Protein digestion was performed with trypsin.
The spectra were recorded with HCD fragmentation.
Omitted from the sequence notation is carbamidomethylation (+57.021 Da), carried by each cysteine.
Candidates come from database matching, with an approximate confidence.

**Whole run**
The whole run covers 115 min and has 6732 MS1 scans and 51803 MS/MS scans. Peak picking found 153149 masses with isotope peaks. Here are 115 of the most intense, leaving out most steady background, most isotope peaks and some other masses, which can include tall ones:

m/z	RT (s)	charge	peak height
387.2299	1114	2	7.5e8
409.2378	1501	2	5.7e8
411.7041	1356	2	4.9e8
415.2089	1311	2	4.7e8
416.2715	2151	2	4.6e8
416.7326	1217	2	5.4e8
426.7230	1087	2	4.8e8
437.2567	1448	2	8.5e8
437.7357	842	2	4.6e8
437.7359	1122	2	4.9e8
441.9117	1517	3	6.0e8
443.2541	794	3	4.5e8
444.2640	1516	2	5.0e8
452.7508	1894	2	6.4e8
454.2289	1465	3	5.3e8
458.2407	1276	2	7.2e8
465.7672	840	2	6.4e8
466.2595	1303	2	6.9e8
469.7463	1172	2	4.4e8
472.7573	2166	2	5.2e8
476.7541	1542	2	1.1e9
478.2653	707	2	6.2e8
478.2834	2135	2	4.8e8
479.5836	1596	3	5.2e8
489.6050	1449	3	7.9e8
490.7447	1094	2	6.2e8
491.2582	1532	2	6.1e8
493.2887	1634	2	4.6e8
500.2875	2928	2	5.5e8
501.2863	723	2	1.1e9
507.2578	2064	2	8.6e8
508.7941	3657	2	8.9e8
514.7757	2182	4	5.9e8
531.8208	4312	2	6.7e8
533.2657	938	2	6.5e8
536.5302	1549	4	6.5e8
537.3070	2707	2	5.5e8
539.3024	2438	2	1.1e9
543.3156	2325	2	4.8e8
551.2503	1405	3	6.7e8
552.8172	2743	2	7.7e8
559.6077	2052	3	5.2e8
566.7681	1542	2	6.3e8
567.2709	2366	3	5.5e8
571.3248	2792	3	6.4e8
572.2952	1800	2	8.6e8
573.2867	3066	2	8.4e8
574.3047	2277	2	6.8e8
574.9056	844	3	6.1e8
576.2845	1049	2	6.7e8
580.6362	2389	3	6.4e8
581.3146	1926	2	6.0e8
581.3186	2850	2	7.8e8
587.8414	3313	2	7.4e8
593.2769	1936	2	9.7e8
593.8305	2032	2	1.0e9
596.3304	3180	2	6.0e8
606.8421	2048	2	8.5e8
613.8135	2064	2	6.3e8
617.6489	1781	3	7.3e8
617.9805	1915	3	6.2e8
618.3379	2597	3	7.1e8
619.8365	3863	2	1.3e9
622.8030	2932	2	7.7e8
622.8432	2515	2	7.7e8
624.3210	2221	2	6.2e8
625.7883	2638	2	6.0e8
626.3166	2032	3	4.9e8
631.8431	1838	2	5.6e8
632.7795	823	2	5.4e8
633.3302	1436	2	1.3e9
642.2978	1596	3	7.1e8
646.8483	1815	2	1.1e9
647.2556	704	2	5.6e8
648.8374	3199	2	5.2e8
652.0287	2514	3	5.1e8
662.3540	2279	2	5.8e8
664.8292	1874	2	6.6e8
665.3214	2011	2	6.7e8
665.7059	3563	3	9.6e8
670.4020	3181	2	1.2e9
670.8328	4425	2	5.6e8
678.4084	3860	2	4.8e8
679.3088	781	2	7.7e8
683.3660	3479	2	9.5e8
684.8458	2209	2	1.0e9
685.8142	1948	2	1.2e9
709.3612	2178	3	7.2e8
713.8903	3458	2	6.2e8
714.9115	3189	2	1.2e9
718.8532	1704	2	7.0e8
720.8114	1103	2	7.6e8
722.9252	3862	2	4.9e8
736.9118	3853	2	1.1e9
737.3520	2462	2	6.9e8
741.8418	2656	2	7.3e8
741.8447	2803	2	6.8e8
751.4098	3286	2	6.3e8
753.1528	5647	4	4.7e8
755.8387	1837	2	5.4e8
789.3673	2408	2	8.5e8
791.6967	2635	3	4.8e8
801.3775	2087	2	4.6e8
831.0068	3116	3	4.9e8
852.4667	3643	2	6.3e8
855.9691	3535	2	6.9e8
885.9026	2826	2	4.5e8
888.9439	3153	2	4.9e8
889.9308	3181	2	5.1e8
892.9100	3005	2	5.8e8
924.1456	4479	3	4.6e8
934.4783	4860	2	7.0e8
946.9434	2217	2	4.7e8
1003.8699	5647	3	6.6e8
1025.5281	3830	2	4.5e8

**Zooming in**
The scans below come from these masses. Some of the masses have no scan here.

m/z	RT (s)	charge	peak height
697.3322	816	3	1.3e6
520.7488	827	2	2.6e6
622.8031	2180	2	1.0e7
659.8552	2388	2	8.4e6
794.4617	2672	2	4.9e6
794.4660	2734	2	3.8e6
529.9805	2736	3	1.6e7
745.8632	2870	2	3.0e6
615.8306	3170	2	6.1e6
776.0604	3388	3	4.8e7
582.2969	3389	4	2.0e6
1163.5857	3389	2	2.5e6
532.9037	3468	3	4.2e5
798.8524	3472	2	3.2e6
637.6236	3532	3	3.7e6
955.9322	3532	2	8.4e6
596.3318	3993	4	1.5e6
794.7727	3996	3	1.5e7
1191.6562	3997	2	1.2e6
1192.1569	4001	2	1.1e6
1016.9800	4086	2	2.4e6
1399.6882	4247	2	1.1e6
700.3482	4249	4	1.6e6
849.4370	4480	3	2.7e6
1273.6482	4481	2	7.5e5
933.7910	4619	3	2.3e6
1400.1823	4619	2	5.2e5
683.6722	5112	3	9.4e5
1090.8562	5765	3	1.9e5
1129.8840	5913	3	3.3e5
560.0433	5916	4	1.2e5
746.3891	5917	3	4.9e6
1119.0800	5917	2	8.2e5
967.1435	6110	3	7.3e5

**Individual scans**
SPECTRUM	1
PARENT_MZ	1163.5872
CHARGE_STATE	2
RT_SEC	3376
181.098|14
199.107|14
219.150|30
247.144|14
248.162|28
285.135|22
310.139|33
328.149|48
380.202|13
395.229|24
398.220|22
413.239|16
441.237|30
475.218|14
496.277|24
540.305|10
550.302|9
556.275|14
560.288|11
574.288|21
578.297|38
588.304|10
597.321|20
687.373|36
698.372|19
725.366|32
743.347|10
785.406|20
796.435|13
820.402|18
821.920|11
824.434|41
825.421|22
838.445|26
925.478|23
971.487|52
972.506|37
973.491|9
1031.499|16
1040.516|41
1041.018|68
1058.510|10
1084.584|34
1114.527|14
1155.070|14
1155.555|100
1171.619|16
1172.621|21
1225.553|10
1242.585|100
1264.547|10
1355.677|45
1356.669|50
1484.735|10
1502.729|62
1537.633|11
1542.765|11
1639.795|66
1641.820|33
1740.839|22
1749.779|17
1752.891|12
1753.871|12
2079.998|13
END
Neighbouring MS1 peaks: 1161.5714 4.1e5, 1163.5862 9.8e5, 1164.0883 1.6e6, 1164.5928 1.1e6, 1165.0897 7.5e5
Best match: VFPTEIHFISPSGESTTTFTK
Assignment confidence: 99%
Peak assignments: y2 = 248.162 | y3 = 395.229 | y4 = 496.277 | y5 = 597.321 | y6 = 698.372 | y7 = 785.406 | y10 = 1058.510 | y11 = 1155.555 | y12 = 1242.585 | y14 = 1502.729 | y15 = 1639.795 | y15++ = 820.402 | y16 = 1752.891 | y19++ = 1040.516 | b2 = 247.144 | b5 = 574.288 | b6 = 687.373 | b7 = 824.434 | b8 = 971.487 | b9 = 1084.584 | b10 = 1171.619 | y12-NH3 = 1225.553 | y14-H2O = 1484.735 | y19-H2O++ = 1031.499 | b5-H2O = 556.275 | a2 = 219.150 | a7 = 796.435 | precursor-NH3++ = 1155.070 | internal PT-H2O = 181.098 | internal PT = 199.107 | internal HF = 285.135 | internal PTE-H2O = 310.139 | internal PTE = 328.149 | internal IHF = 398.220 | internal PTEI = 441.237 | internal FPTE = 475.218 | internal PTEIH = 578.297 | internal PTEIHF = 725.366 | y19++ M+1 = 1041.018 | b10 M+1 = 1172.621

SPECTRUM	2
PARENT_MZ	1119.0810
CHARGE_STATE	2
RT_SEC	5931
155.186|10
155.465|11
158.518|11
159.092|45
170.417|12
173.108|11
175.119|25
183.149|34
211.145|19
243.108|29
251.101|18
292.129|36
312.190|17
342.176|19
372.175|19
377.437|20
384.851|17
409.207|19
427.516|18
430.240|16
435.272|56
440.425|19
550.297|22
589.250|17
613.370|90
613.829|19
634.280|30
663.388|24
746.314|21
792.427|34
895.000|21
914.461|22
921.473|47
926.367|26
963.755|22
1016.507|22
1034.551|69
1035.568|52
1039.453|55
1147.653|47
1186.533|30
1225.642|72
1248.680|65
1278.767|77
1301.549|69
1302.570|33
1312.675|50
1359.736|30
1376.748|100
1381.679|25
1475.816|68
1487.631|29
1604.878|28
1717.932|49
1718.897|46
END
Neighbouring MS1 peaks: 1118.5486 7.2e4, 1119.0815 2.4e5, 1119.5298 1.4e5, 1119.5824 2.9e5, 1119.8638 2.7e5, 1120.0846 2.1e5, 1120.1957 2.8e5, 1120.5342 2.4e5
Best match: IDYQNQVQTLLEEIDFLR
Assignment confidence: 99%
Peak assignments: y1 = 175.119 | y3 = 435.272 | y4 = 550.297 | y5 = 663.388 | y6 = 792.427 | y7 = 921.473 | y8 = 1034.551 | y9 = 1147.653 | y10 = 1248.680 | y11 = 1376.748 | y12 = 1475.816 | y14 = 1717.932 | b5 = 634.280 | y11-NH3 = 1359.736 | internal NQV = 342.176 | internal LEE = 372.175

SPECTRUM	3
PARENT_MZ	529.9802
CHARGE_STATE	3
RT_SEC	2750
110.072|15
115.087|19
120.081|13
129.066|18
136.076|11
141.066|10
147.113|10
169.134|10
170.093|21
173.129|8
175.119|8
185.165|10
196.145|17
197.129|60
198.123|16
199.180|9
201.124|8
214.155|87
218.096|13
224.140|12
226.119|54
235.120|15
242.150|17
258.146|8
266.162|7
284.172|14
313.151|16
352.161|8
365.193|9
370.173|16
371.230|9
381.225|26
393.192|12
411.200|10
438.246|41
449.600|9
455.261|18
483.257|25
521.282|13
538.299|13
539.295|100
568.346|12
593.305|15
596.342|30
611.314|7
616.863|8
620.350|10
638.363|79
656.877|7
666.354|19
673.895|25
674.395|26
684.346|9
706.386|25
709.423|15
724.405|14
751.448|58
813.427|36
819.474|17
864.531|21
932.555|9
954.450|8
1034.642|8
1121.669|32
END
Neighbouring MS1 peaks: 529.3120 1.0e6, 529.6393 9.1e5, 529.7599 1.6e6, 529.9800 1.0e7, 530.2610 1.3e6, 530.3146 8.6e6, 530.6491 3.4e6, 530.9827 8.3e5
Best match: QLPQSGLLLVTGPHK
Assignment confidence: 99%
Peak assignments: y1 = 147.113 | y2 = 284.172 | y3 = 381.225 | y4 = 438.246 | y5 = 539.295 | y6 = 638.363 | y7 = 751.448 | y8 = 864.531 | y10 = 1034.642 | y11 = 1121.669 | y13++ = 673.895 | y13+++ = 449.600 | b2 = 242.150 | b6 = 611.314 | b7 = 724.405 | y2-H2O = 266.162 | y5-H2O = 521.282 | y6-H2O = 620.350 | b2-H2O = 224.140 | b6-H2O = 593.305 | b7-H2O = 706.386 | b8-H2O = 819.474 | b9-H2O = 932.555 | a2 = 214.155 | internal VT-CO = 173.129 | internal PQ-CO = 198.123 | internal VT = 201.124 | internal PQ = 226.119 | internal PH = 235.120 | internal SGL = 258.146 | internal PQS = 313.151 | internal PQSG = 370.173 | internal SGLL = 371.230 | internal PQSGL = 483.257 | internal PQSGLL = 596.342 | imm(H) = 110.072 | y13++ M+1 = 674.395

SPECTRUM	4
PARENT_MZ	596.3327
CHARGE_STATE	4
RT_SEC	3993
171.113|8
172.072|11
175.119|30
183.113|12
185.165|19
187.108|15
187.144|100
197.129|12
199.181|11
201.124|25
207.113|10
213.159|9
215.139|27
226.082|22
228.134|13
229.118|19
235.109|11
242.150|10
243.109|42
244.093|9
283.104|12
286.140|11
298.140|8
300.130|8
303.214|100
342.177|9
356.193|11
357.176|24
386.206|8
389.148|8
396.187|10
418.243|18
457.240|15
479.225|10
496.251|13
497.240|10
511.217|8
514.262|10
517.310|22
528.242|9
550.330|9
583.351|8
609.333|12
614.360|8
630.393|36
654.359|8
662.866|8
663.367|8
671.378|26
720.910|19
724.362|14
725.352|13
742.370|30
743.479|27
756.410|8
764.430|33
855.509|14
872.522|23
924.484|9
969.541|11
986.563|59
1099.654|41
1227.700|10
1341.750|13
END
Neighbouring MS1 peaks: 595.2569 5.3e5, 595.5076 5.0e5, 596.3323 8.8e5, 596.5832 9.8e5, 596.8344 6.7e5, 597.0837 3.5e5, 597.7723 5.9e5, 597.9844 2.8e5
Best match: TIGNAGLDISVNQLNEIIVDKR
Assignment confidence: 99%
Peak assignments: y1 = 175.119 | y2 = 303.214 | y3 = 418.243 | y4 = 517.310 | y5 = 630.393 | y6 = 743.479 | y7 = 872.522 | y8 = 986.563 | y9 = 1099.654 | y9++ = 550.330 | y10 = 1227.700 | y10++ = 614.360 | y11 = 1341.750 | y11++ = 671.378 | y12++ = 720.910 | y13++ = 764.430 | b2 = 215.139 | b4 = 386.206 | b5 = 457.240 | b6 = 514.262 | b8 = 742.370 | y8-NH3 = 969.541 | y11-NH3++ = 662.866 | b2-H2O = 197.129 | b6-H2O = 496.251 | b6-NH3 = 497.240 | b7-H2O = 609.333 | b8-H2O = 724.362 | b8-NH3 = 725.352 | b10-H2O = 924.484 | a2 = 187.144 | internal IG = 171.113 | internal GN = 172.072 | internal IS-H2O = 183.113 | internal IV-CO = 185.165 | internal SV = 187.108 | internal IS = 201.124 | internal IV = 213.159 | internal NE-H2O = 226.082 | internal LN = 228.134 | internal LD = 229.118 | internal QL = 242.150 | internal NQ = 243.109 | internal NE = 244.093 | internal GLD = 286.140 | internal GNAG = 300.130 | internal VNQ = 342.177 | internal NQL = 356.193 | internal LNE = 357.176 | y11-NH3++ M+1 = 663.367

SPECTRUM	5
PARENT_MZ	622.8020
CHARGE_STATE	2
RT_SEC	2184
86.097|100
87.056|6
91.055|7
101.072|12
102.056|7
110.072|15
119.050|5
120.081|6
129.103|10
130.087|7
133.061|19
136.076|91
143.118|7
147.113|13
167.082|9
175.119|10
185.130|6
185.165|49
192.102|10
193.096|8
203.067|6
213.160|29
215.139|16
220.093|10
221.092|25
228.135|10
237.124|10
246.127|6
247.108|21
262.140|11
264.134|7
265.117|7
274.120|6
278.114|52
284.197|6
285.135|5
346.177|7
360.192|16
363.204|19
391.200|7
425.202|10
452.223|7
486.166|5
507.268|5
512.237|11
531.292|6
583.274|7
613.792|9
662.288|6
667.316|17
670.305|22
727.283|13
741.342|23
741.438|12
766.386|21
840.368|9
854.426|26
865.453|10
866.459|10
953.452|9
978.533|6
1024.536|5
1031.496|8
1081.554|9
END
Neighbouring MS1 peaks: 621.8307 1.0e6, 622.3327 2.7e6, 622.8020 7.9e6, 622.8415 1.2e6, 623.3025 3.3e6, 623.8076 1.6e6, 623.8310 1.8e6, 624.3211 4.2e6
Best match: QMEDPIELNR
Assignment confidence: 65%
Peak assignments: y1 = 175.119 | y4 = 531.292 | y6 = 741.438 | b4-H2O = 486.166 | a1 = 101.072 | precursor-H2O++ = 613.792 | imm(L/I) = 86.097 | imm(N) = 87.056 | imm(E) = 102.056

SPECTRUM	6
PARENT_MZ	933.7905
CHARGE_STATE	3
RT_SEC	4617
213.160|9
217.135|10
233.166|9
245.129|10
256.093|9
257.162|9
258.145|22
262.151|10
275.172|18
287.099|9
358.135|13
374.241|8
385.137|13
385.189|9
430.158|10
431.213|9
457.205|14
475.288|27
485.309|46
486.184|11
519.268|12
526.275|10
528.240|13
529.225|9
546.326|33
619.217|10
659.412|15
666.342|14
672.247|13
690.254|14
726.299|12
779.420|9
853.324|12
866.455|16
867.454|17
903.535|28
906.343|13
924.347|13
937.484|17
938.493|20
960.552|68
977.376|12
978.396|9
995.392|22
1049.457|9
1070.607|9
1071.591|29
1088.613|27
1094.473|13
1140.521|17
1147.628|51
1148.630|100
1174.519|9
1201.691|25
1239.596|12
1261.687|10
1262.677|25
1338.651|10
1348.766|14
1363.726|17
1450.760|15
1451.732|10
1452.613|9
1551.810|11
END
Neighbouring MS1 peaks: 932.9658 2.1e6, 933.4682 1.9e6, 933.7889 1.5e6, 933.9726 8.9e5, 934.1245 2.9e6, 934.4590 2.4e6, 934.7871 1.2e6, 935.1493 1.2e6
Best match: N[+0.9840]GTETDAYAAVGDNAFLQGPFIATVQK
Assignment confidence: 98%
Peak assignments: y2 = 275.172 | y3 = 374.241 | y4 = 475.288 | y5 = 546.326 | y6 = 659.412 | y8 = 903.535 | y9 = 960.552 | y10 = 1088.613 | y11 = 1201.691 | y12 = 1348.766 | y18++ = 938.493 | b6 = 619.217 | b7 = 690.254 | b8 = 853.324 | b9 = 924.347 | b10 = 995.392 | b11 = 1094.473 | y2-H2O = 257.162 | y2-NH3 = 258.145 | y10-H2O = 1070.607 | y10-NH3 = 1071.591 | b3-H2O = 256.093 | b4-H2O = 385.137 | b5-H2O = 486.184 | b7-H2O = 672.247 | b9-H2O = 906.343 | b10-H2O = 977.376 | internal PF-CO = 217.135 | internal PF = 245.129 | internal GDN = 287.099 | internal GDNA = 358.135

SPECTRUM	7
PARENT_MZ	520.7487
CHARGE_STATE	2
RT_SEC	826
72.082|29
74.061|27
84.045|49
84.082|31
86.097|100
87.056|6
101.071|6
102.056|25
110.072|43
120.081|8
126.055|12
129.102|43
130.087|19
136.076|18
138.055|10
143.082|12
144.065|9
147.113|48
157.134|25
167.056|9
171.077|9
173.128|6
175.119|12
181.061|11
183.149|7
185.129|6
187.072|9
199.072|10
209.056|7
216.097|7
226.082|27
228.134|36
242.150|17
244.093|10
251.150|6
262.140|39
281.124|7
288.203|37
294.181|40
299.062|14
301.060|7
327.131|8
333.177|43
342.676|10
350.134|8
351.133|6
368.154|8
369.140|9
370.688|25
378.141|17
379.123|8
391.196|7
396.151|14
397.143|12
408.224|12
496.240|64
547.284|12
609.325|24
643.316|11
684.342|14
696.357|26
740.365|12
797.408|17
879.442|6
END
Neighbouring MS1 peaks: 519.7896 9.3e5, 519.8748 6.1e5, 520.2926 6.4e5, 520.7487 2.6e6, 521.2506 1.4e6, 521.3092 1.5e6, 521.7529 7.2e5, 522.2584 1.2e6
Best match: ENTSIYADK
Assignment confidence: 99%
Peak assignments: y1 = 147.113 | y2 = 262.140 | y3 = 333.177 | y4 = 496.240 | y5 = 609.325 | y6 = 696.357 | y7 = 797.408 | b2 = 244.093 | y1-H2O = 129.102 | y1-NH3 = 130.087 | b2-H2O = 226.082 | b3-H2O = 327.131 | a1 = 102.056 | a2 = 216.097 | internal YAD = 350.134 | imm(T) = 74.061 | imm(E-H2O) = 84.045 | imm(K-NH3) = 84.082 | imm(L/I) = 86.097 | imm(N) = 87.056 | imm(Y) = 136.076

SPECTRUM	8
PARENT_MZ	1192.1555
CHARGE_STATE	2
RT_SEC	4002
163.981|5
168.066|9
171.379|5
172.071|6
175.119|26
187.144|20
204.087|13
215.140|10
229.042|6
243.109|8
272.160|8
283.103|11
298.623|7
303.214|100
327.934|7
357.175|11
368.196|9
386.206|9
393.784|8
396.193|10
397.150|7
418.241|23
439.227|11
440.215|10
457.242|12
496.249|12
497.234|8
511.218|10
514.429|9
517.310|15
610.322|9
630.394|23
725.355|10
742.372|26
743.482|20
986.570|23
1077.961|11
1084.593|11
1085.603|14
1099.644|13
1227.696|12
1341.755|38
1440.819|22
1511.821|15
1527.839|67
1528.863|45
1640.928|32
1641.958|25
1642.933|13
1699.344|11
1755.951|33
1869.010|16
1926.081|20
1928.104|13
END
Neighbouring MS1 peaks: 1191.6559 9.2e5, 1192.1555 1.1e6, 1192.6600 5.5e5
Best match: TIGNAGLDISVNQLNEIIVDKR isolated at M+1
Assignment confidence: 99%
Peak assignments: y1 = 175.119 | y2 = 303.214 | y3 = 418.241 | y4 = 517.310 | y5 = 630.394 | y6 = 743.482 | y8 = 986.570 | y9 = 1099.644 | y10 = 1227.696 | y11 = 1341.755 | y12 = 1440.819 | y13 = 1527.839 | y14 = 1640.928 | y15 = 1755.951 | y16 = 1869.010 | y17 = 1926.081 | y20++ = 1084.593 | b2 = 215.140 | b3 = 272.160 | b4 = 386.206 | b5 = 457.242 | b8 = 742.372 | b4-H2O = 368.196 | b5-H2O = 439.227 | b5-NH3 = 440.215 | b6-H2O = 496.249 | b6-NH3 = 497.234 | b7-NH3 = 610.322 | b8-NH3 = 725.355 | a2 = 187.144 | internal GN = 172.071 | internal NQ = 243.109 | internal LNE = 357.175

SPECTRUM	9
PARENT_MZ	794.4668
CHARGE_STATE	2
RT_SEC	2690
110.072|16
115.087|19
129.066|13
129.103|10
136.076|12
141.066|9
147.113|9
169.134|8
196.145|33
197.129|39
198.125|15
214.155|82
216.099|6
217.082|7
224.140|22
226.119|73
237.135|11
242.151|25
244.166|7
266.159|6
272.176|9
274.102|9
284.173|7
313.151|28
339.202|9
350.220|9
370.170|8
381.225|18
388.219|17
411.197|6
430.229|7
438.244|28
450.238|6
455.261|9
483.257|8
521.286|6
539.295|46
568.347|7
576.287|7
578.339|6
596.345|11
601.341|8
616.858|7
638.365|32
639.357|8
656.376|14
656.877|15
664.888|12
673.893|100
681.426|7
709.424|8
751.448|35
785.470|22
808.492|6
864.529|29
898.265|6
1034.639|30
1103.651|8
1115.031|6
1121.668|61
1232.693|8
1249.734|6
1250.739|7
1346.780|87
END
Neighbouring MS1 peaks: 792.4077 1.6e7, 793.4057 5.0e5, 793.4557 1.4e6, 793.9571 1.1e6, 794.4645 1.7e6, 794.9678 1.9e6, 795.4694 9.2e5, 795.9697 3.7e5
Same neutral mass as scan 3, in a different charge state. Recurring here: scan 3's y4, y5, y6, y7, y8, y10, y11 and y13++.
Best match: QLPQSGLLLVTGPHK
Assignment confidence: 99%
Peak assignments: y1 = 147.113 | y2 = 284.173 | y3 = 381.225 | y4 = 438.244 | y5 = 539.295 | y6 = 638.365 | y7 = 751.448 | y8 = 864.529 | y10 = 1034.639 | y11 = 1121.668 | y12 = 1249.734 | y13 = 1346.780 | y13++ = 673.893 | b2 = 242.151 | b3 = 339.202 | y1-H2O = 129.103 | y5-H2O = 521.286 | y11-H2O = 1103.651 | y12-NH3 = 1232.693 | y12-NH3++ = 616.858 | y13-H2O++ = 664.888 | b2-H2O = 224.140 | b4-NH3 = 450.238 | a2 = 214.155 | precursor-H2O++ = 785.470 | internal PQ-CO = 198.125 | internal QS = 216.099 | internal PQ = 226.119 | internal PQS = 313.151 | internal PQSG = 370.170 | internal PQSGL = 483.257 | internal PQSGLL = 596.345 | imm(H) = 110.072 | y12 M+1 = 1250.739

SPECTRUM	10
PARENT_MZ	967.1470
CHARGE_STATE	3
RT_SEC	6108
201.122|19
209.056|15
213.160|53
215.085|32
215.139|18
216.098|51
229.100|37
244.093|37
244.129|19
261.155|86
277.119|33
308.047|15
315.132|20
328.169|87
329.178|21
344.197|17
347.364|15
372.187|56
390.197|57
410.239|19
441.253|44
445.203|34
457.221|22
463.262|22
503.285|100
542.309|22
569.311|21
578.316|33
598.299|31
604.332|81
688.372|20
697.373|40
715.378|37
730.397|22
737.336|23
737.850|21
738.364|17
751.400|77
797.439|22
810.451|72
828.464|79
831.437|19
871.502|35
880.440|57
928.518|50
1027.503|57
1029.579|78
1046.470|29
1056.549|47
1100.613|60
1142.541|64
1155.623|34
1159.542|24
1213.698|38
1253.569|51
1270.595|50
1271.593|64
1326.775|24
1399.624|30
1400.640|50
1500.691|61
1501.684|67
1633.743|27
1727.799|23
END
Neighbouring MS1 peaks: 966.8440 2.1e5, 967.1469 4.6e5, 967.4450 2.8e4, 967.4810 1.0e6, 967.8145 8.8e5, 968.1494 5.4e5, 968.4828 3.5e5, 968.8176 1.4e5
Best match: VLSQWTLPMVLMTEQDFEFTLENK
Assignment confidence: 99%
Peak assignments: y2 = 261.155 | y3 = 390.197 | y4 = 503.285 | y5 = 604.332 | y6 = 751.400 | y7 = 880.440 | y8 = 1027.503 | y9 = 1142.541 | y10 = 1270.595 | y11 = 1399.624 | y12 = 1500.691 | b2 = 213.160 | b6 = 715.378 | b7 = 828.464 | b9 = 1056.549 | b10 = 1155.623 | y2-NH3 = 244.129 | y3-H2O = 372.187 | y10-NH3 = 1253.569 | y14-NH3 = 1727.799 | b4-H2O = 410.239 | b6-H2O = 697.373 | b7-H2O = 810.451 | internal LS = 201.122 | internal TL = 215.139 | internal SQ = 216.098 | internal PM = 229.100 | internal QD = 244.093 | internal FE = 277.119 | internal PMV = 328.169 | internal LPMV = 441.253 | y10 M+1 = 1271.593 | y11 M+1 = 1400.640 | y12 M+1 = 1501.684

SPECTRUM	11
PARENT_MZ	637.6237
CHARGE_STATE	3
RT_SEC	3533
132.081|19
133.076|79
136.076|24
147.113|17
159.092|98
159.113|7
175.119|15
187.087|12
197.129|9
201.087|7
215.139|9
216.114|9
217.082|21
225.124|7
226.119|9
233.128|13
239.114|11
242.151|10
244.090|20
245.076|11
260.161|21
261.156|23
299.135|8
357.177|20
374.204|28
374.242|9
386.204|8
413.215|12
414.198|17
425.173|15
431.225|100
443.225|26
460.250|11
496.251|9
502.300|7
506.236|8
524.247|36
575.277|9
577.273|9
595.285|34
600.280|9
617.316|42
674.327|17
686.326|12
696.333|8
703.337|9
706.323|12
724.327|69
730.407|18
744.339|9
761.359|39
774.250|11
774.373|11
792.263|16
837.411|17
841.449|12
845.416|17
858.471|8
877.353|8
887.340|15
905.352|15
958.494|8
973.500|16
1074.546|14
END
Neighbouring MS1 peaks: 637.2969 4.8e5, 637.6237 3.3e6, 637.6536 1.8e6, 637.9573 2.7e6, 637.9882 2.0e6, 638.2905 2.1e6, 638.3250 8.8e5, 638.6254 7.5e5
Best match: DESSPYAAMLAAQDVADR isolated at M+1
Assignment confidence: 90%
Peak assignments: y1 = 175.119 | y4 = 460.250 | y5 = 575.277 | y6 = 703.337 | y7 = 774.373 | y8 = 845.416 | y9 = 958.494 | b2 = 245.076 | y4-NH3 = 443.225 | a2 = 217.082 | imm(Y) = 136.076

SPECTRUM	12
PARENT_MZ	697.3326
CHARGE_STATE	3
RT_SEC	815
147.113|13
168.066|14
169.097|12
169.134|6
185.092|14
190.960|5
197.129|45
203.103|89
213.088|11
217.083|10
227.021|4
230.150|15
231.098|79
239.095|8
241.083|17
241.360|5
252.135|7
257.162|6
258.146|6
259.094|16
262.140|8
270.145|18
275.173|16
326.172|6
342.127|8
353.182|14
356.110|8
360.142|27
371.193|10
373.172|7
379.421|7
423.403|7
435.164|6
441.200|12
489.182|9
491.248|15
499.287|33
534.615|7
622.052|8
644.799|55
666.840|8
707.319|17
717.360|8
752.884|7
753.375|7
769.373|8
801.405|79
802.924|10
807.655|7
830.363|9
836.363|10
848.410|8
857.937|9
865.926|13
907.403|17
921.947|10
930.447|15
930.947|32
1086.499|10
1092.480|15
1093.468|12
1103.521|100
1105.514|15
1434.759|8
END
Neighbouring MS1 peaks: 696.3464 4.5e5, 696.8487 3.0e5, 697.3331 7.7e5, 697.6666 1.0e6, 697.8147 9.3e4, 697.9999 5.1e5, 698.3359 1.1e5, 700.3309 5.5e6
Best match: TEEEPATTKPVAESESEQK
Assignment confidence: 99%
Peak assignments: y1 = 147.113 | y2 = 275.173 | y4 = 491.248 | y6 = 707.319 | y7 = 836.363 | y8 = 907.403 | y10 = 1103.521 | y12++ = 666.840 | y13++ = 717.360 | y14++ = 752.884 | y15++ = 801.405 | y16++ = 865.926 | y17++ = 930.447 | b2 = 231.098 | b3 = 360.142 | b4 = 489.182 | y2-H2O = 257.162 | y2-NH3 = 258.146 | y10-NH3 = 1086.499 | y17-NH3++ = 921.947 | b2-H2O = 213.088 | b3-H2O = 342.127 | a2 = 203.103 | internal PA = 169.097 | internal PV-CO = 169.134 | internal PV = 197.129 | internal ES = 217.083 | internal TK = 230.150 | internal EE-H2O = 241.083 | internal PAT-H2O = 252.135 | internal EE = 259.094 | internal PAT = 270.145 | internal PATT = 371.193 | internal PATTK = 499.287 | y17++ M+1 = 930.947

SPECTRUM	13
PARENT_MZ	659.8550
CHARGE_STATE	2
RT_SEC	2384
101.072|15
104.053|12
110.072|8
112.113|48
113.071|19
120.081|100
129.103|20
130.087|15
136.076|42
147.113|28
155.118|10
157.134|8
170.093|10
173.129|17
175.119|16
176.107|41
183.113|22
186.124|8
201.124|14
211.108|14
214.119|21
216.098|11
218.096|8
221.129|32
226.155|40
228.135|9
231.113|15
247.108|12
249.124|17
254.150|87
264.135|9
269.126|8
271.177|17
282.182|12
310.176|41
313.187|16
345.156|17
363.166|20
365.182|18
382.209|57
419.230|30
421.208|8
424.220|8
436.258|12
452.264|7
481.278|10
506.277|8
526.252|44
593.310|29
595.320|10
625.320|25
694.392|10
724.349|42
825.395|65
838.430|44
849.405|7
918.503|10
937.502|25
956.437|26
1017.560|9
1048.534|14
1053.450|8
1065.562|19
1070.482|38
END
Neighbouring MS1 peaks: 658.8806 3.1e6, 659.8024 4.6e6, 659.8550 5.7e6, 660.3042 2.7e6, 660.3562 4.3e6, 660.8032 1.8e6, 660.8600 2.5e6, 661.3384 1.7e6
Best match: [+26.0157]-LNQVNVVSEYK
Assignment confidence: 85%
Peak assignments: y1 = 147.113 | y2 = 310.176 | y4 = 526.252 | y5 = 625.320 | y7 = 838.430 | y8 = 937.502 | y9 = 1065.562 | b2 = 254.150 | b3 = 382.209 | b4 = 481.278 | b5 = 595.320 | b6 = 694.392 | y1-H2O = 129.103 | y1-NH3 = 130.087 | y3-H2O = 421.208 | y9-NH3 = 1048.534 | b3-NH3 = 365.182 | a1 = 112.113 | a2 = 226.155 | internal VN-CO = 186.124 | internal VN = 214.119 | internal QV = 228.135 | internal VNV = 313.187 | imm(Q) = 101.072 | imm(Y) = 136.076

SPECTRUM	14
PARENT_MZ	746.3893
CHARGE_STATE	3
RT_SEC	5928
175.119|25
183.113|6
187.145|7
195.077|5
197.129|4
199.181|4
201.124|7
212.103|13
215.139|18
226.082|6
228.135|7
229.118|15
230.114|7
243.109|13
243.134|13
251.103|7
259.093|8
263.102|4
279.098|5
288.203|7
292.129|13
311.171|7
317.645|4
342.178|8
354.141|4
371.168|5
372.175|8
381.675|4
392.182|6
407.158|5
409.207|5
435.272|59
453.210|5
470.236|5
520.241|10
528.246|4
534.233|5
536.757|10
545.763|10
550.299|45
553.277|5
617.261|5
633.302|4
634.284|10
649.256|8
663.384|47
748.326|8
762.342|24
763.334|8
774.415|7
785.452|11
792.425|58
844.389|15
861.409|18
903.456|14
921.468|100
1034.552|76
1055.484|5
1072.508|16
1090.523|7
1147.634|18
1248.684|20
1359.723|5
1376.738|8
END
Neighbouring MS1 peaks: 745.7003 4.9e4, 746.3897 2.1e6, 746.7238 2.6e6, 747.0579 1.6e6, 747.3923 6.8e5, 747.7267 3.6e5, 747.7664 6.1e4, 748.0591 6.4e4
The same neutral mass as scan 2, at another charge and at about the same time. Recurring here: scan 2's y4, y5, y6, y7, y8, y9, y10 and y11.
Best match: IDYQNQVQTLLEEIDFLR
Assignment confidence: 99%
Peak assignments: y1 = 175.119 | y2 = 288.203 | y3 = 435.272 | y4 = 550.299 | y5 = 663.384 | y6 = 792.425 | y7 = 921.468 | y8 = 1034.552 | y9 = 1147.634 | y10 = 1248.684 | y11 = 1376.738 | b2 = 229.118 | b3 = 392.182 | b4 = 520.241 | b5 = 634.284 | b6 = 762.342 | b7 = 861.409 | b9 = 1090.523 | y6-H2O = 774.415 | y7-H2O = 903.456 | y11-NH3 = 1359.723 | b5-NH3 = 617.261 | b7-NH3 = 844.389 | b9-H2O = 1072.508 | a2 = 201.124 | internal TL-CO = 187.145 | internal TL-H2O = 197.129 | internal QT-H2O = 212.103 | internal TL = 215.139 | internal QV = 228.135 | internal QT = 230.114 | internal QN = 243.109 | internal LE = 243.134 | internal DY-CO = 251.103 | internal EE = 259.093 | internal DF = 263.102 | internal DY = 279.098 | internal YQ = 292.129 | internal NQV = 342.178 | internal QNQ = 371.168 | internal LEE = 372.175 | internal DYQ = 407.158 | internal QNQV = 470.236 | internal YQNQ = 534.233

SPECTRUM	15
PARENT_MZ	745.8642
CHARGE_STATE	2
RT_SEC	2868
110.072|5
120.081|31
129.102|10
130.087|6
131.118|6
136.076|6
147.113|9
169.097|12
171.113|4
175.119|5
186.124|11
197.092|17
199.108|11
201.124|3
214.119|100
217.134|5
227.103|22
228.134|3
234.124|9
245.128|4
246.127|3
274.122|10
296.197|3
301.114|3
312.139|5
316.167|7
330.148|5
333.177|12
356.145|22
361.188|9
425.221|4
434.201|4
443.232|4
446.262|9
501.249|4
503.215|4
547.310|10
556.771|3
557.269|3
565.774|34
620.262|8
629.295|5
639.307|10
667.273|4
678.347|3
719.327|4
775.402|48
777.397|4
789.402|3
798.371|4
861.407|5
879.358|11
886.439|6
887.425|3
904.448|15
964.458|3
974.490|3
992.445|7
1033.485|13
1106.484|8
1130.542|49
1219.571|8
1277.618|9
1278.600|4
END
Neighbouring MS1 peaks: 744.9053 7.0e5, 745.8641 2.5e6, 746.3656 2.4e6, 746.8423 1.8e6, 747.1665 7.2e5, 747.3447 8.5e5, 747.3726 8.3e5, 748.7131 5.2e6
Best match: VNFPEEPMTLGEK
Assignment confidence: 99%
Peak assignments: y1 = 147.113 | y3 = 333.177 | y4 = 446.262 | y5 = 547.310 | y6 = 678.347 | y7 = 775.402 | y8 = 904.448 | y9 = 1033.485 | y10 = 1130.542 | y10++ = 565.774 | y11 = 1277.618 | y11++ = 639.307 | b2 = 214.119 | b3 = 361.188 | y1-H2O = 129.102 | y1-NH3 = 130.087 | y8-H2O = 886.439 | y8-NH3 = 887.425 | y10-H2O++ = 556.771 | b2-NH3 = 197.092 | a2 = 186.124 | internal LG = 171.113 | internal PE-CO = 199.108 | internal FP-CO = 217.134 | internal PE = 227.103 | internal FP = 245.128 | internal PMT-H2O = 312.139 | internal PMT = 330.148 | internal PEE = 356.145 | internal PMTL = 443.232 | internal FPEE = 503.215 | internal PMTLGE = 629.295 | imm(F) = 120.081 | y10-H2O++ M+1 = 557.269

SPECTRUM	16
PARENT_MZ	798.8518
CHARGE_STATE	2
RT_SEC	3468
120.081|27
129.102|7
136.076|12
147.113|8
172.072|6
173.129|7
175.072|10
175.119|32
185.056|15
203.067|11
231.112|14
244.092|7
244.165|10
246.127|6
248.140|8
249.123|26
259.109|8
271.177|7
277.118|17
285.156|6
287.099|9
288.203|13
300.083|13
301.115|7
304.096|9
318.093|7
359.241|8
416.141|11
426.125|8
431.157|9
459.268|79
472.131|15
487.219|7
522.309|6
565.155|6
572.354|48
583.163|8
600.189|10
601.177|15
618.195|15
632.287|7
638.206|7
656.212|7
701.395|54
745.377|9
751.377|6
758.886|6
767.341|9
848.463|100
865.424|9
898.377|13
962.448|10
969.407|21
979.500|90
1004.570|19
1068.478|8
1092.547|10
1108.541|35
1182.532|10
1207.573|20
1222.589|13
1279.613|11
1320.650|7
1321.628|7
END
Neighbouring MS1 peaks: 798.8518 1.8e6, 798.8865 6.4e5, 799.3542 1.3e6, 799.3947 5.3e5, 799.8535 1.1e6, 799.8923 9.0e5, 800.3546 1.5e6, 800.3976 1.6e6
Best match: DSDGNEMFEIGNLR
Assignment confidence: 99%
Peak assignments: y1 = 175.119 | y2 = 288.203 | y4 = 459.268 | y5 = 572.354 | y6 = 701.395 | y7 = 848.463 | y8 = 979.500 | y9 = 1108.541 | y10 = 1222.589 | y11 = 1279.613 | b2 = 203.067 | b3 = 318.093 | b6 = 618.195 | y2-NH3 = 271.177 | b2-H2O = 185.056 | b3-H2O = 300.083 | b5-NH3 = 472.131 | b6-H2O = 600.189 | b6-NH3 = 601.177 | a2 = 175.072 | internal GN = 172.072 | internal NE = 244.092 | internal FE-CO = 249.123 | internal FE-H2O = 259.109 | internal FE = 277.118 | internal IGN = 285.156 | internal DGN = 287.099 | internal GNE = 301.115 | internal DGNE = 416.141 | imm(F) = 120.081

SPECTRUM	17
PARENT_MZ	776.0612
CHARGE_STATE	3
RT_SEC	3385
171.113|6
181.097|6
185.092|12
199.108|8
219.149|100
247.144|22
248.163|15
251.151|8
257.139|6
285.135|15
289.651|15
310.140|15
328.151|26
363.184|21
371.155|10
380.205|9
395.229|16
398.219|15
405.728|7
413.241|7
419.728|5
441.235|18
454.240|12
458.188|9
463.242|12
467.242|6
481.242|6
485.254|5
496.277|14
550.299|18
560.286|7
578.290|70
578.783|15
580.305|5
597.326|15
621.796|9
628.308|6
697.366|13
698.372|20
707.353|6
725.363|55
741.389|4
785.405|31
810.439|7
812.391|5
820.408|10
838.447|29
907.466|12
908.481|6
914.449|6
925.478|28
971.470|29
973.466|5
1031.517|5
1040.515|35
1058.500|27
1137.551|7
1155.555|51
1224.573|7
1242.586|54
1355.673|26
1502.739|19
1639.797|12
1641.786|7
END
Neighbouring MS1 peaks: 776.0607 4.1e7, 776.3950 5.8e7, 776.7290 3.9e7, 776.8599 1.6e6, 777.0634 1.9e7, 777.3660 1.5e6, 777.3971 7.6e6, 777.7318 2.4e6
The same neutral mass as scan 1, in a different charge state and at about the same time. Recurring here: scan 1's y7, y10, y11, y12, y14, y15, y15++ and y19++.
Best match: VFPTEIHFISPSGESTTTFTK
Assignment confidence: 99%
Peak assignments: y2 = 248.163 | y3 = 395.229 | y4 = 496.277 | y5 = 597.326 | y6 = 698.372 | y7 = 785.405 | y8 = 914.449 | y9 = 971.470 | y10 = 1058.500 | y11 = 1155.555 | y12 = 1242.586 | y12++ = 621.796 | y14 = 1502.739 | y15 = 1639.797 | y15++ = 820.408 | y19++ = 1040.515 | b2 = 247.144 | y11-H2O = 1137.551 | y12-H2O = 1224.573 | y19-H2O++ = 1031.517 | a2 = 219.149 | internal PT-CO = 171.113 | internal PT-H2O = 181.097 | internal SP = 185.092 | internal PT = 199.108 | internal IH = 251.151 | internal HF-CO = 257.139 | internal HF = 285.135 | internal PTE-H2O = 310.140 | internal PTE = 328.151 | internal PSGE = 371.155 | internal IHF = 398.219 | internal PTEI = 441.235 | internal PSGES = 458.188 | internal TEIH = 481.242 | internal HFIS = 485.254 | internal PTEIH = 578.290 | internal PTEIHF = 725.363

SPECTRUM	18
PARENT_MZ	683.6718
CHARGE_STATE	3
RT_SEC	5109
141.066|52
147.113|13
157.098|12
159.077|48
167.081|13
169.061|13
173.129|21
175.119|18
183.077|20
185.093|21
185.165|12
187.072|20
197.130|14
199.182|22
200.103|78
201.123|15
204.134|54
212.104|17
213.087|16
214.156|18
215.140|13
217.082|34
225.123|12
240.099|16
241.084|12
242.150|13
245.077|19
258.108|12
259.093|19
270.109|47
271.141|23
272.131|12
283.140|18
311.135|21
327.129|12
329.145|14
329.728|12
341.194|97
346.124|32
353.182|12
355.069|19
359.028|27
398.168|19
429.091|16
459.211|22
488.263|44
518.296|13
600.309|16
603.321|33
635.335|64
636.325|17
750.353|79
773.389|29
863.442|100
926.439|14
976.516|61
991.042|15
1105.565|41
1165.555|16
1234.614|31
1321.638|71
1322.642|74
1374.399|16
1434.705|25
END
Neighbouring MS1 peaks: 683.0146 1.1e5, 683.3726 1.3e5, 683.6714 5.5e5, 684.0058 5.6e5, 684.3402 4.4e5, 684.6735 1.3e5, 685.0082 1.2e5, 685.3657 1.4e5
Best match: GTEGAAQLSEEILDFFHGK
Assignment confidence: 99%
Peak assignments: y1 = 147.113 | y2 = 204.134 | y3 = 341.194 | y4 = 488.263 | y5 = 635.335 | y6 = 750.353 | y7 = 863.442 | y8 = 976.516 | y9 = 1105.565 | y10 = 1234.614 | y11 = 1321.638 | y12 = 1434.705 | b2 = 159.077 | y13-NH3++ = 773.389 | b2-H2O = 141.066 | b3-H2O = 270.109 | b4-H2O = 327.129 | b5-H2O = 398.168 | internal EG-H2O = 169.061 | internal LS-CO = 173.129 | internal EG = 187.072 | internal AQ = 200.103 | internal LS = 201.123 | internal QL-CO = 214.156 | internal SE = 217.082 | internal EGA-H2O = 240.099 | internal EE-H2O = 241.084 | internal QL = 242.150 | internal EGA = 258.108 | internal EE = 259.093 | internal AAQ = 271.141 | internal EGAA = 329.145 | internal SEE = 346.124 | internal LSEE = 459.211 | y11 M+1 = 1322.642

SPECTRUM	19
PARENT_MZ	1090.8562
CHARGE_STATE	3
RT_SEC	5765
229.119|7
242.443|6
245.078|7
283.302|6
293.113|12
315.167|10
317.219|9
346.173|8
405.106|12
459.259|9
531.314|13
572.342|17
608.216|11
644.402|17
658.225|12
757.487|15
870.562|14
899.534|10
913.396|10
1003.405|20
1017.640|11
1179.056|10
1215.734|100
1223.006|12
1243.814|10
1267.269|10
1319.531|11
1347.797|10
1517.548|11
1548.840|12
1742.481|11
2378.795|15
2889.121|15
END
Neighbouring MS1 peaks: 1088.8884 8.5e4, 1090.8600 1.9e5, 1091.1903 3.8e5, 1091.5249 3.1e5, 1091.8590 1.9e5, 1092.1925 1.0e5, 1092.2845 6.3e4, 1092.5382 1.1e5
Best match: IDVDECDGVGEEYEINSMPTFLLIVDGIK
Assignment confidence: 90%
Peak assignments: y3 = 317.219 | y5 = 531.314 | y6 = 644.402 | y7 = 757.487 | y8 = 870.562 | y9 = 1017.640 | y11 = 1215.734 | b2 = 229.119 | b9 = 1003.405 | internal DE = 245.078 | internal EY = 293.113 | internal INS = 315.167 | internal DEC = 405.106 | internal PTFL = 459.259 | internal PTFLL = 572.342

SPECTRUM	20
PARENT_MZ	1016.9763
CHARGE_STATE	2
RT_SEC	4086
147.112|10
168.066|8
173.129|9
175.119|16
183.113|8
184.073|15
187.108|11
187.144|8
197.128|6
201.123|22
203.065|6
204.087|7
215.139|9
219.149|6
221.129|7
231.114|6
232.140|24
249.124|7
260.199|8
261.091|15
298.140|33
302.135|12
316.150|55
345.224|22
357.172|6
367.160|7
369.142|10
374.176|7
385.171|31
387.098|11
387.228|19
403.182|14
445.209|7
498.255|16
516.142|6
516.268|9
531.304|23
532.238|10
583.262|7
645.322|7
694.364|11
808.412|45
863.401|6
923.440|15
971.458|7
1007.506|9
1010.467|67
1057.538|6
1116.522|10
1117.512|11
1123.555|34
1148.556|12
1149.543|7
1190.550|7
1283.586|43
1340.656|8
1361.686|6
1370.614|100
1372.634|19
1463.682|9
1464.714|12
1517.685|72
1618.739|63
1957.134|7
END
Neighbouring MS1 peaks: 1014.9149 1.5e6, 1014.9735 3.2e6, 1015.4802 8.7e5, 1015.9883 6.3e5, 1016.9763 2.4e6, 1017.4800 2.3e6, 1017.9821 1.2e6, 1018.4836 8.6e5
Best match: ISDVTFSCISDNYWLGR
Assignment confidence: 99%
Peak assignments: y1 = 175.119 | y2 = 232.140 | y3 = 345.224 | y4 = 531.304 | y5 = 694.364 | y6 = 808.412 | y7 = 923.440 | y8 = 1010.467 | y9 = 1123.555 | y10 = 1283.586 | y11 = 1370.614 | y12 = 1517.685 | y13 = 1618.739 | b2 = 201.123 | b3 = 316.150 | b5 = 516.268 | b2-H2O = 183.113 | b3-H2O = 298.140 | b5-H2O = 498.255 | b6-H2O = 645.322 | a2 = 173.129 | internal SD = 203.065 | internal TF-CO = 221.129 | internal TF-H2O = 231.114 | internal TF = 249.124 | internal SDV = 302.135 | internal SDVT = 403.182

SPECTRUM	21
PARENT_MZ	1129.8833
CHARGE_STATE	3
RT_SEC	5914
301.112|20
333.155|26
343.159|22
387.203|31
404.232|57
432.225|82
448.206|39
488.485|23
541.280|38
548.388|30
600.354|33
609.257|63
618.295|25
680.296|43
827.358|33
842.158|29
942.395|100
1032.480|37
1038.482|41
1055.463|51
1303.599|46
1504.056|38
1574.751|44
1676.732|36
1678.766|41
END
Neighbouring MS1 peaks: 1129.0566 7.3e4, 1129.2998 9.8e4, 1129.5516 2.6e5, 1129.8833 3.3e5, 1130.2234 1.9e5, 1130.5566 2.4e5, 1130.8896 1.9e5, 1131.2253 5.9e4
Best match: FAGGVPVPVVMNLAEGATSASQFTIDFADMESK isolated at M+1
Assignment confidence: 85%
Competing matches: FAGGVPVPVVMN[+0.9840]LAEGATSASQFTIDFADMESK (5%)
Peak assignments (top candidate): y5 = 609.257 | y6 = 680.296 | y7 = 827.358 | y8 = 942.395 | y9 = 1055.463 | y11 = 1303.599 | y15 = 1676.732 | b4 = 333.155 | b5 = 432.225 | a5 = 404.232 | internal PVVMN = 541.280

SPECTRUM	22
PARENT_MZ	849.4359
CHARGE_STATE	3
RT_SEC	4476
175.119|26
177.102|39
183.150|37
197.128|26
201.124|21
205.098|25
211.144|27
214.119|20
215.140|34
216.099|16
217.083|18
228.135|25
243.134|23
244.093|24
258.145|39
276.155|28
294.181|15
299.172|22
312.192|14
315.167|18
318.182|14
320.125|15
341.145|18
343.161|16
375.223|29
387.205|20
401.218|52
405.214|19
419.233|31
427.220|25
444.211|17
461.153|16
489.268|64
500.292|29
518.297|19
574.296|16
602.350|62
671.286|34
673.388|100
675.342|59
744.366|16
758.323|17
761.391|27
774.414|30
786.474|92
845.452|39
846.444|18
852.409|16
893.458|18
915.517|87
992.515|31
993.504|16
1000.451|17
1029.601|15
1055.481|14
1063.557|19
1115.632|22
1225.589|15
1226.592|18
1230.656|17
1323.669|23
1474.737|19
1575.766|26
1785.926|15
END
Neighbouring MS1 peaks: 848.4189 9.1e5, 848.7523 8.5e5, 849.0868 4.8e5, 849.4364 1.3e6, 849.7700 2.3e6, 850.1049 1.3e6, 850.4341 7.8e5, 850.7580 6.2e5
Best match: GFITVNEPITDEDSLELALNVEK
Assignment confidence: 99%
Peak assignments: y2 = 276.155 | y3 = 375.223 | y4 = 489.268 | y5 = 602.350 | y6 = 673.388 | y7 = 786.474 | y8 = 915.517 | y10 = 1115.632 | y11 = 1230.656 | y13 = 1474.737 | y14 = 1575.766 | y16 = 1785.926 | y16++ = 893.458 | b2 = 205.098 | b3 = 318.182 | b4 = 419.233 | b5 = 518.297 | b7 = 761.391 | y2-H2O = 258.145 | b4-H2O = 401.218 | b5-H2O = 500.292 | b7-NH3 = 744.366 | a2 = 177.102 | internal PI-CO = 183.150 | internal IT-H2O = 197.128 | internal TV = 201.124 | internal PI = 211.144 | internal VN = 214.119 | internal IT = 215.140 | internal NE-CO = 216.099 | internal TD = 217.083 | internal LN = 228.135 | internal LE = 243.134 | internal NE = 244.093 | internal PIT-H2O = 294.181 | internal ALN = 299.172 | internal PIT = 312.192 | internal TVN = 315.167 | internal NEP = 341.145 | internal VNE = 343.161 | internal PITD = 427.220 | internal TVNE = 444.211 | internal TDED = 461.153 | internal PITDED = 671.286

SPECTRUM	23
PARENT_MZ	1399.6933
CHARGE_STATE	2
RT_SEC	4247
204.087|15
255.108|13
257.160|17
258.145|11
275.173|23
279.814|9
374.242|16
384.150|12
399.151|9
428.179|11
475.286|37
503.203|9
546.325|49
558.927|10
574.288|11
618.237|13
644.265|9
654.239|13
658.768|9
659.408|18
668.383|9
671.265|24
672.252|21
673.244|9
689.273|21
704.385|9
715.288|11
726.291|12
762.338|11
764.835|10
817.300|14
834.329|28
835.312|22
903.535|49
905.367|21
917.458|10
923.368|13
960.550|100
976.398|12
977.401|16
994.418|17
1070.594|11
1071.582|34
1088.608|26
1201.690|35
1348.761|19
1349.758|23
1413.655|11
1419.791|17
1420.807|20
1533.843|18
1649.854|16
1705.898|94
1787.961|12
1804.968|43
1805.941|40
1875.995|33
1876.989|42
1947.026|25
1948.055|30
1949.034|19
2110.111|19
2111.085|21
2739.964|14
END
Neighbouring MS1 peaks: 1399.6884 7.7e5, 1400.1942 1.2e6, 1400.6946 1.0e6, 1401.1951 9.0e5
Compared with scan 6, this peptide measures about 0.98 Da lighter. Recurring here: scan 6's y4, y5, y6, y8, y9, y10, y11 and y12. Shifted by that mass: that scan's b6 to 618.237, b7 to 689.273, b9 to 923.368, b10 to 994.418.
Best match: NGTETDAYAAVGDNAFLQGPFIATVQK
Assignment confidence: 99%
Peak assignments: y2 = 275.173 | y3 = 374.242 | y4 = 475.286 | y5 = 546.325 | y6 = 659.408 | y8 = 903.535 | y9 = 960.550 | y10 = 1088.608 | y11 = 1201.690 | y12 = 1348.761 | y13 = 1419.791 | y14 = 1533.843 | y16 = 1705.898 | y17 = 1804.968 | y18 = 1875.995 | y19 = 1947.026 | y20 = 2110.111 | b5 = 503.203 | b6 = 618.237 | b7 = 689.273 | b9 = 923.368 | b10 = 994.418 | y2-H2O = 257.160 | y2-NH3 = 258.145 | y10-H2O = 1070.594 | y10-NH3 = 1071.582 | y17-NH3 = 1787.961 | b3-H2O = 255.108 | b4-H2O = 384.150 | b7-H2O = 671.265 | b7-NH3 = 672.252 | b8-H2O = 834.329 | b8-NH3 = 835.312 | b9-H2O = 905.367 | b10-H2O = 976.398 | b10-NH3 = 977.401 | y12 M+1 = 1349.758 | y13 M+1 = 1420.807 | y18 M+1 = 1876.989

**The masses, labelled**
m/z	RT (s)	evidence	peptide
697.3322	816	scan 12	TEEEPATTKPVAESESEQK
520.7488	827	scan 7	ENTSIYADK
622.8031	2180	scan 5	QMEDPIELNR (uncertain)
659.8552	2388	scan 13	[+26.0157]-LNQVNVVSEYK
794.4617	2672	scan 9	QLPQSGLLLVTGPHK
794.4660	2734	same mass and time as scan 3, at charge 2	QLPQSGLLLVTGPHK
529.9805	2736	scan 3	QLPQSGLLLVTGPHK
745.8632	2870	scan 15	VNFPEEPMTLGEK
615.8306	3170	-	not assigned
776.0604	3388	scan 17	VFPTEIHFISPSGESTTTFTK
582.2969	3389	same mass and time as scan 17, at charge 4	VFPTEIHFISPSGESTTTFTK
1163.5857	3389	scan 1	VFPTEIHFISPSGESTTTFTK
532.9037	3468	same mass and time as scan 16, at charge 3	DSDGNEMFEIGNLR
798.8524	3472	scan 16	DSDGNEMFEIGNLR
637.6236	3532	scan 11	DESSPYAAMLAAQDVADR isolated at M+1
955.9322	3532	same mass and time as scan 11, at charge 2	DESSPYAAMLAAQDVADR isolated at M+1
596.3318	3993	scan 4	TIGNAGLDISVNQLNEIIVDKR
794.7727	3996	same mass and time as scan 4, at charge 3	TIGNAGLDISVNQLNEIIVDKR
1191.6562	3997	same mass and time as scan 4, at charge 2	TIGNAGLDISVNQLNEIIVDKR
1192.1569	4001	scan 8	TIGNAGLDISVNQLNEIIVDKR isolated at M+1
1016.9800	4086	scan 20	ISDVTFSCISDNYWLGR
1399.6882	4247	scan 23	NGTETDAYAAVGDNAFLQGPFIATVQK
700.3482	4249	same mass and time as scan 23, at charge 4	NGTETDAYAAVGDNAFLQGPFIATVQK
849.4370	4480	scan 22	GFITVNEPITDEDSLELALNVEK
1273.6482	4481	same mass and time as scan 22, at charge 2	GFITVNEPITDEDSLELALNVEK
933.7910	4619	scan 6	N[+0.9840]GTETDAYAAVGDNAFLQGPFIATVQK
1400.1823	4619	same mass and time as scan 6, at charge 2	N[+0.9840]GTETDAYAAVGDNAFLQGPFIATVQK
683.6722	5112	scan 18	GTEGAAQLSEEILDFFHGK
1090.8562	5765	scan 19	IDVDECDGVGEEYEINSMPTFLLIVDGIK
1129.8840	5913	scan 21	FAGGVPVPVVMNLAEGATSASQFTIDFADMESK isolated at M+1
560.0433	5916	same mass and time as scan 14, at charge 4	IDYQNQVQTLLEEIDFLR
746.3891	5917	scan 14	IDYQNQVQTLLEEIDFLR
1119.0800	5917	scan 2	IDYQNQVQTLLEEIDFLR
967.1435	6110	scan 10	VLSQWTLPMVLMTEQDFEFTLENK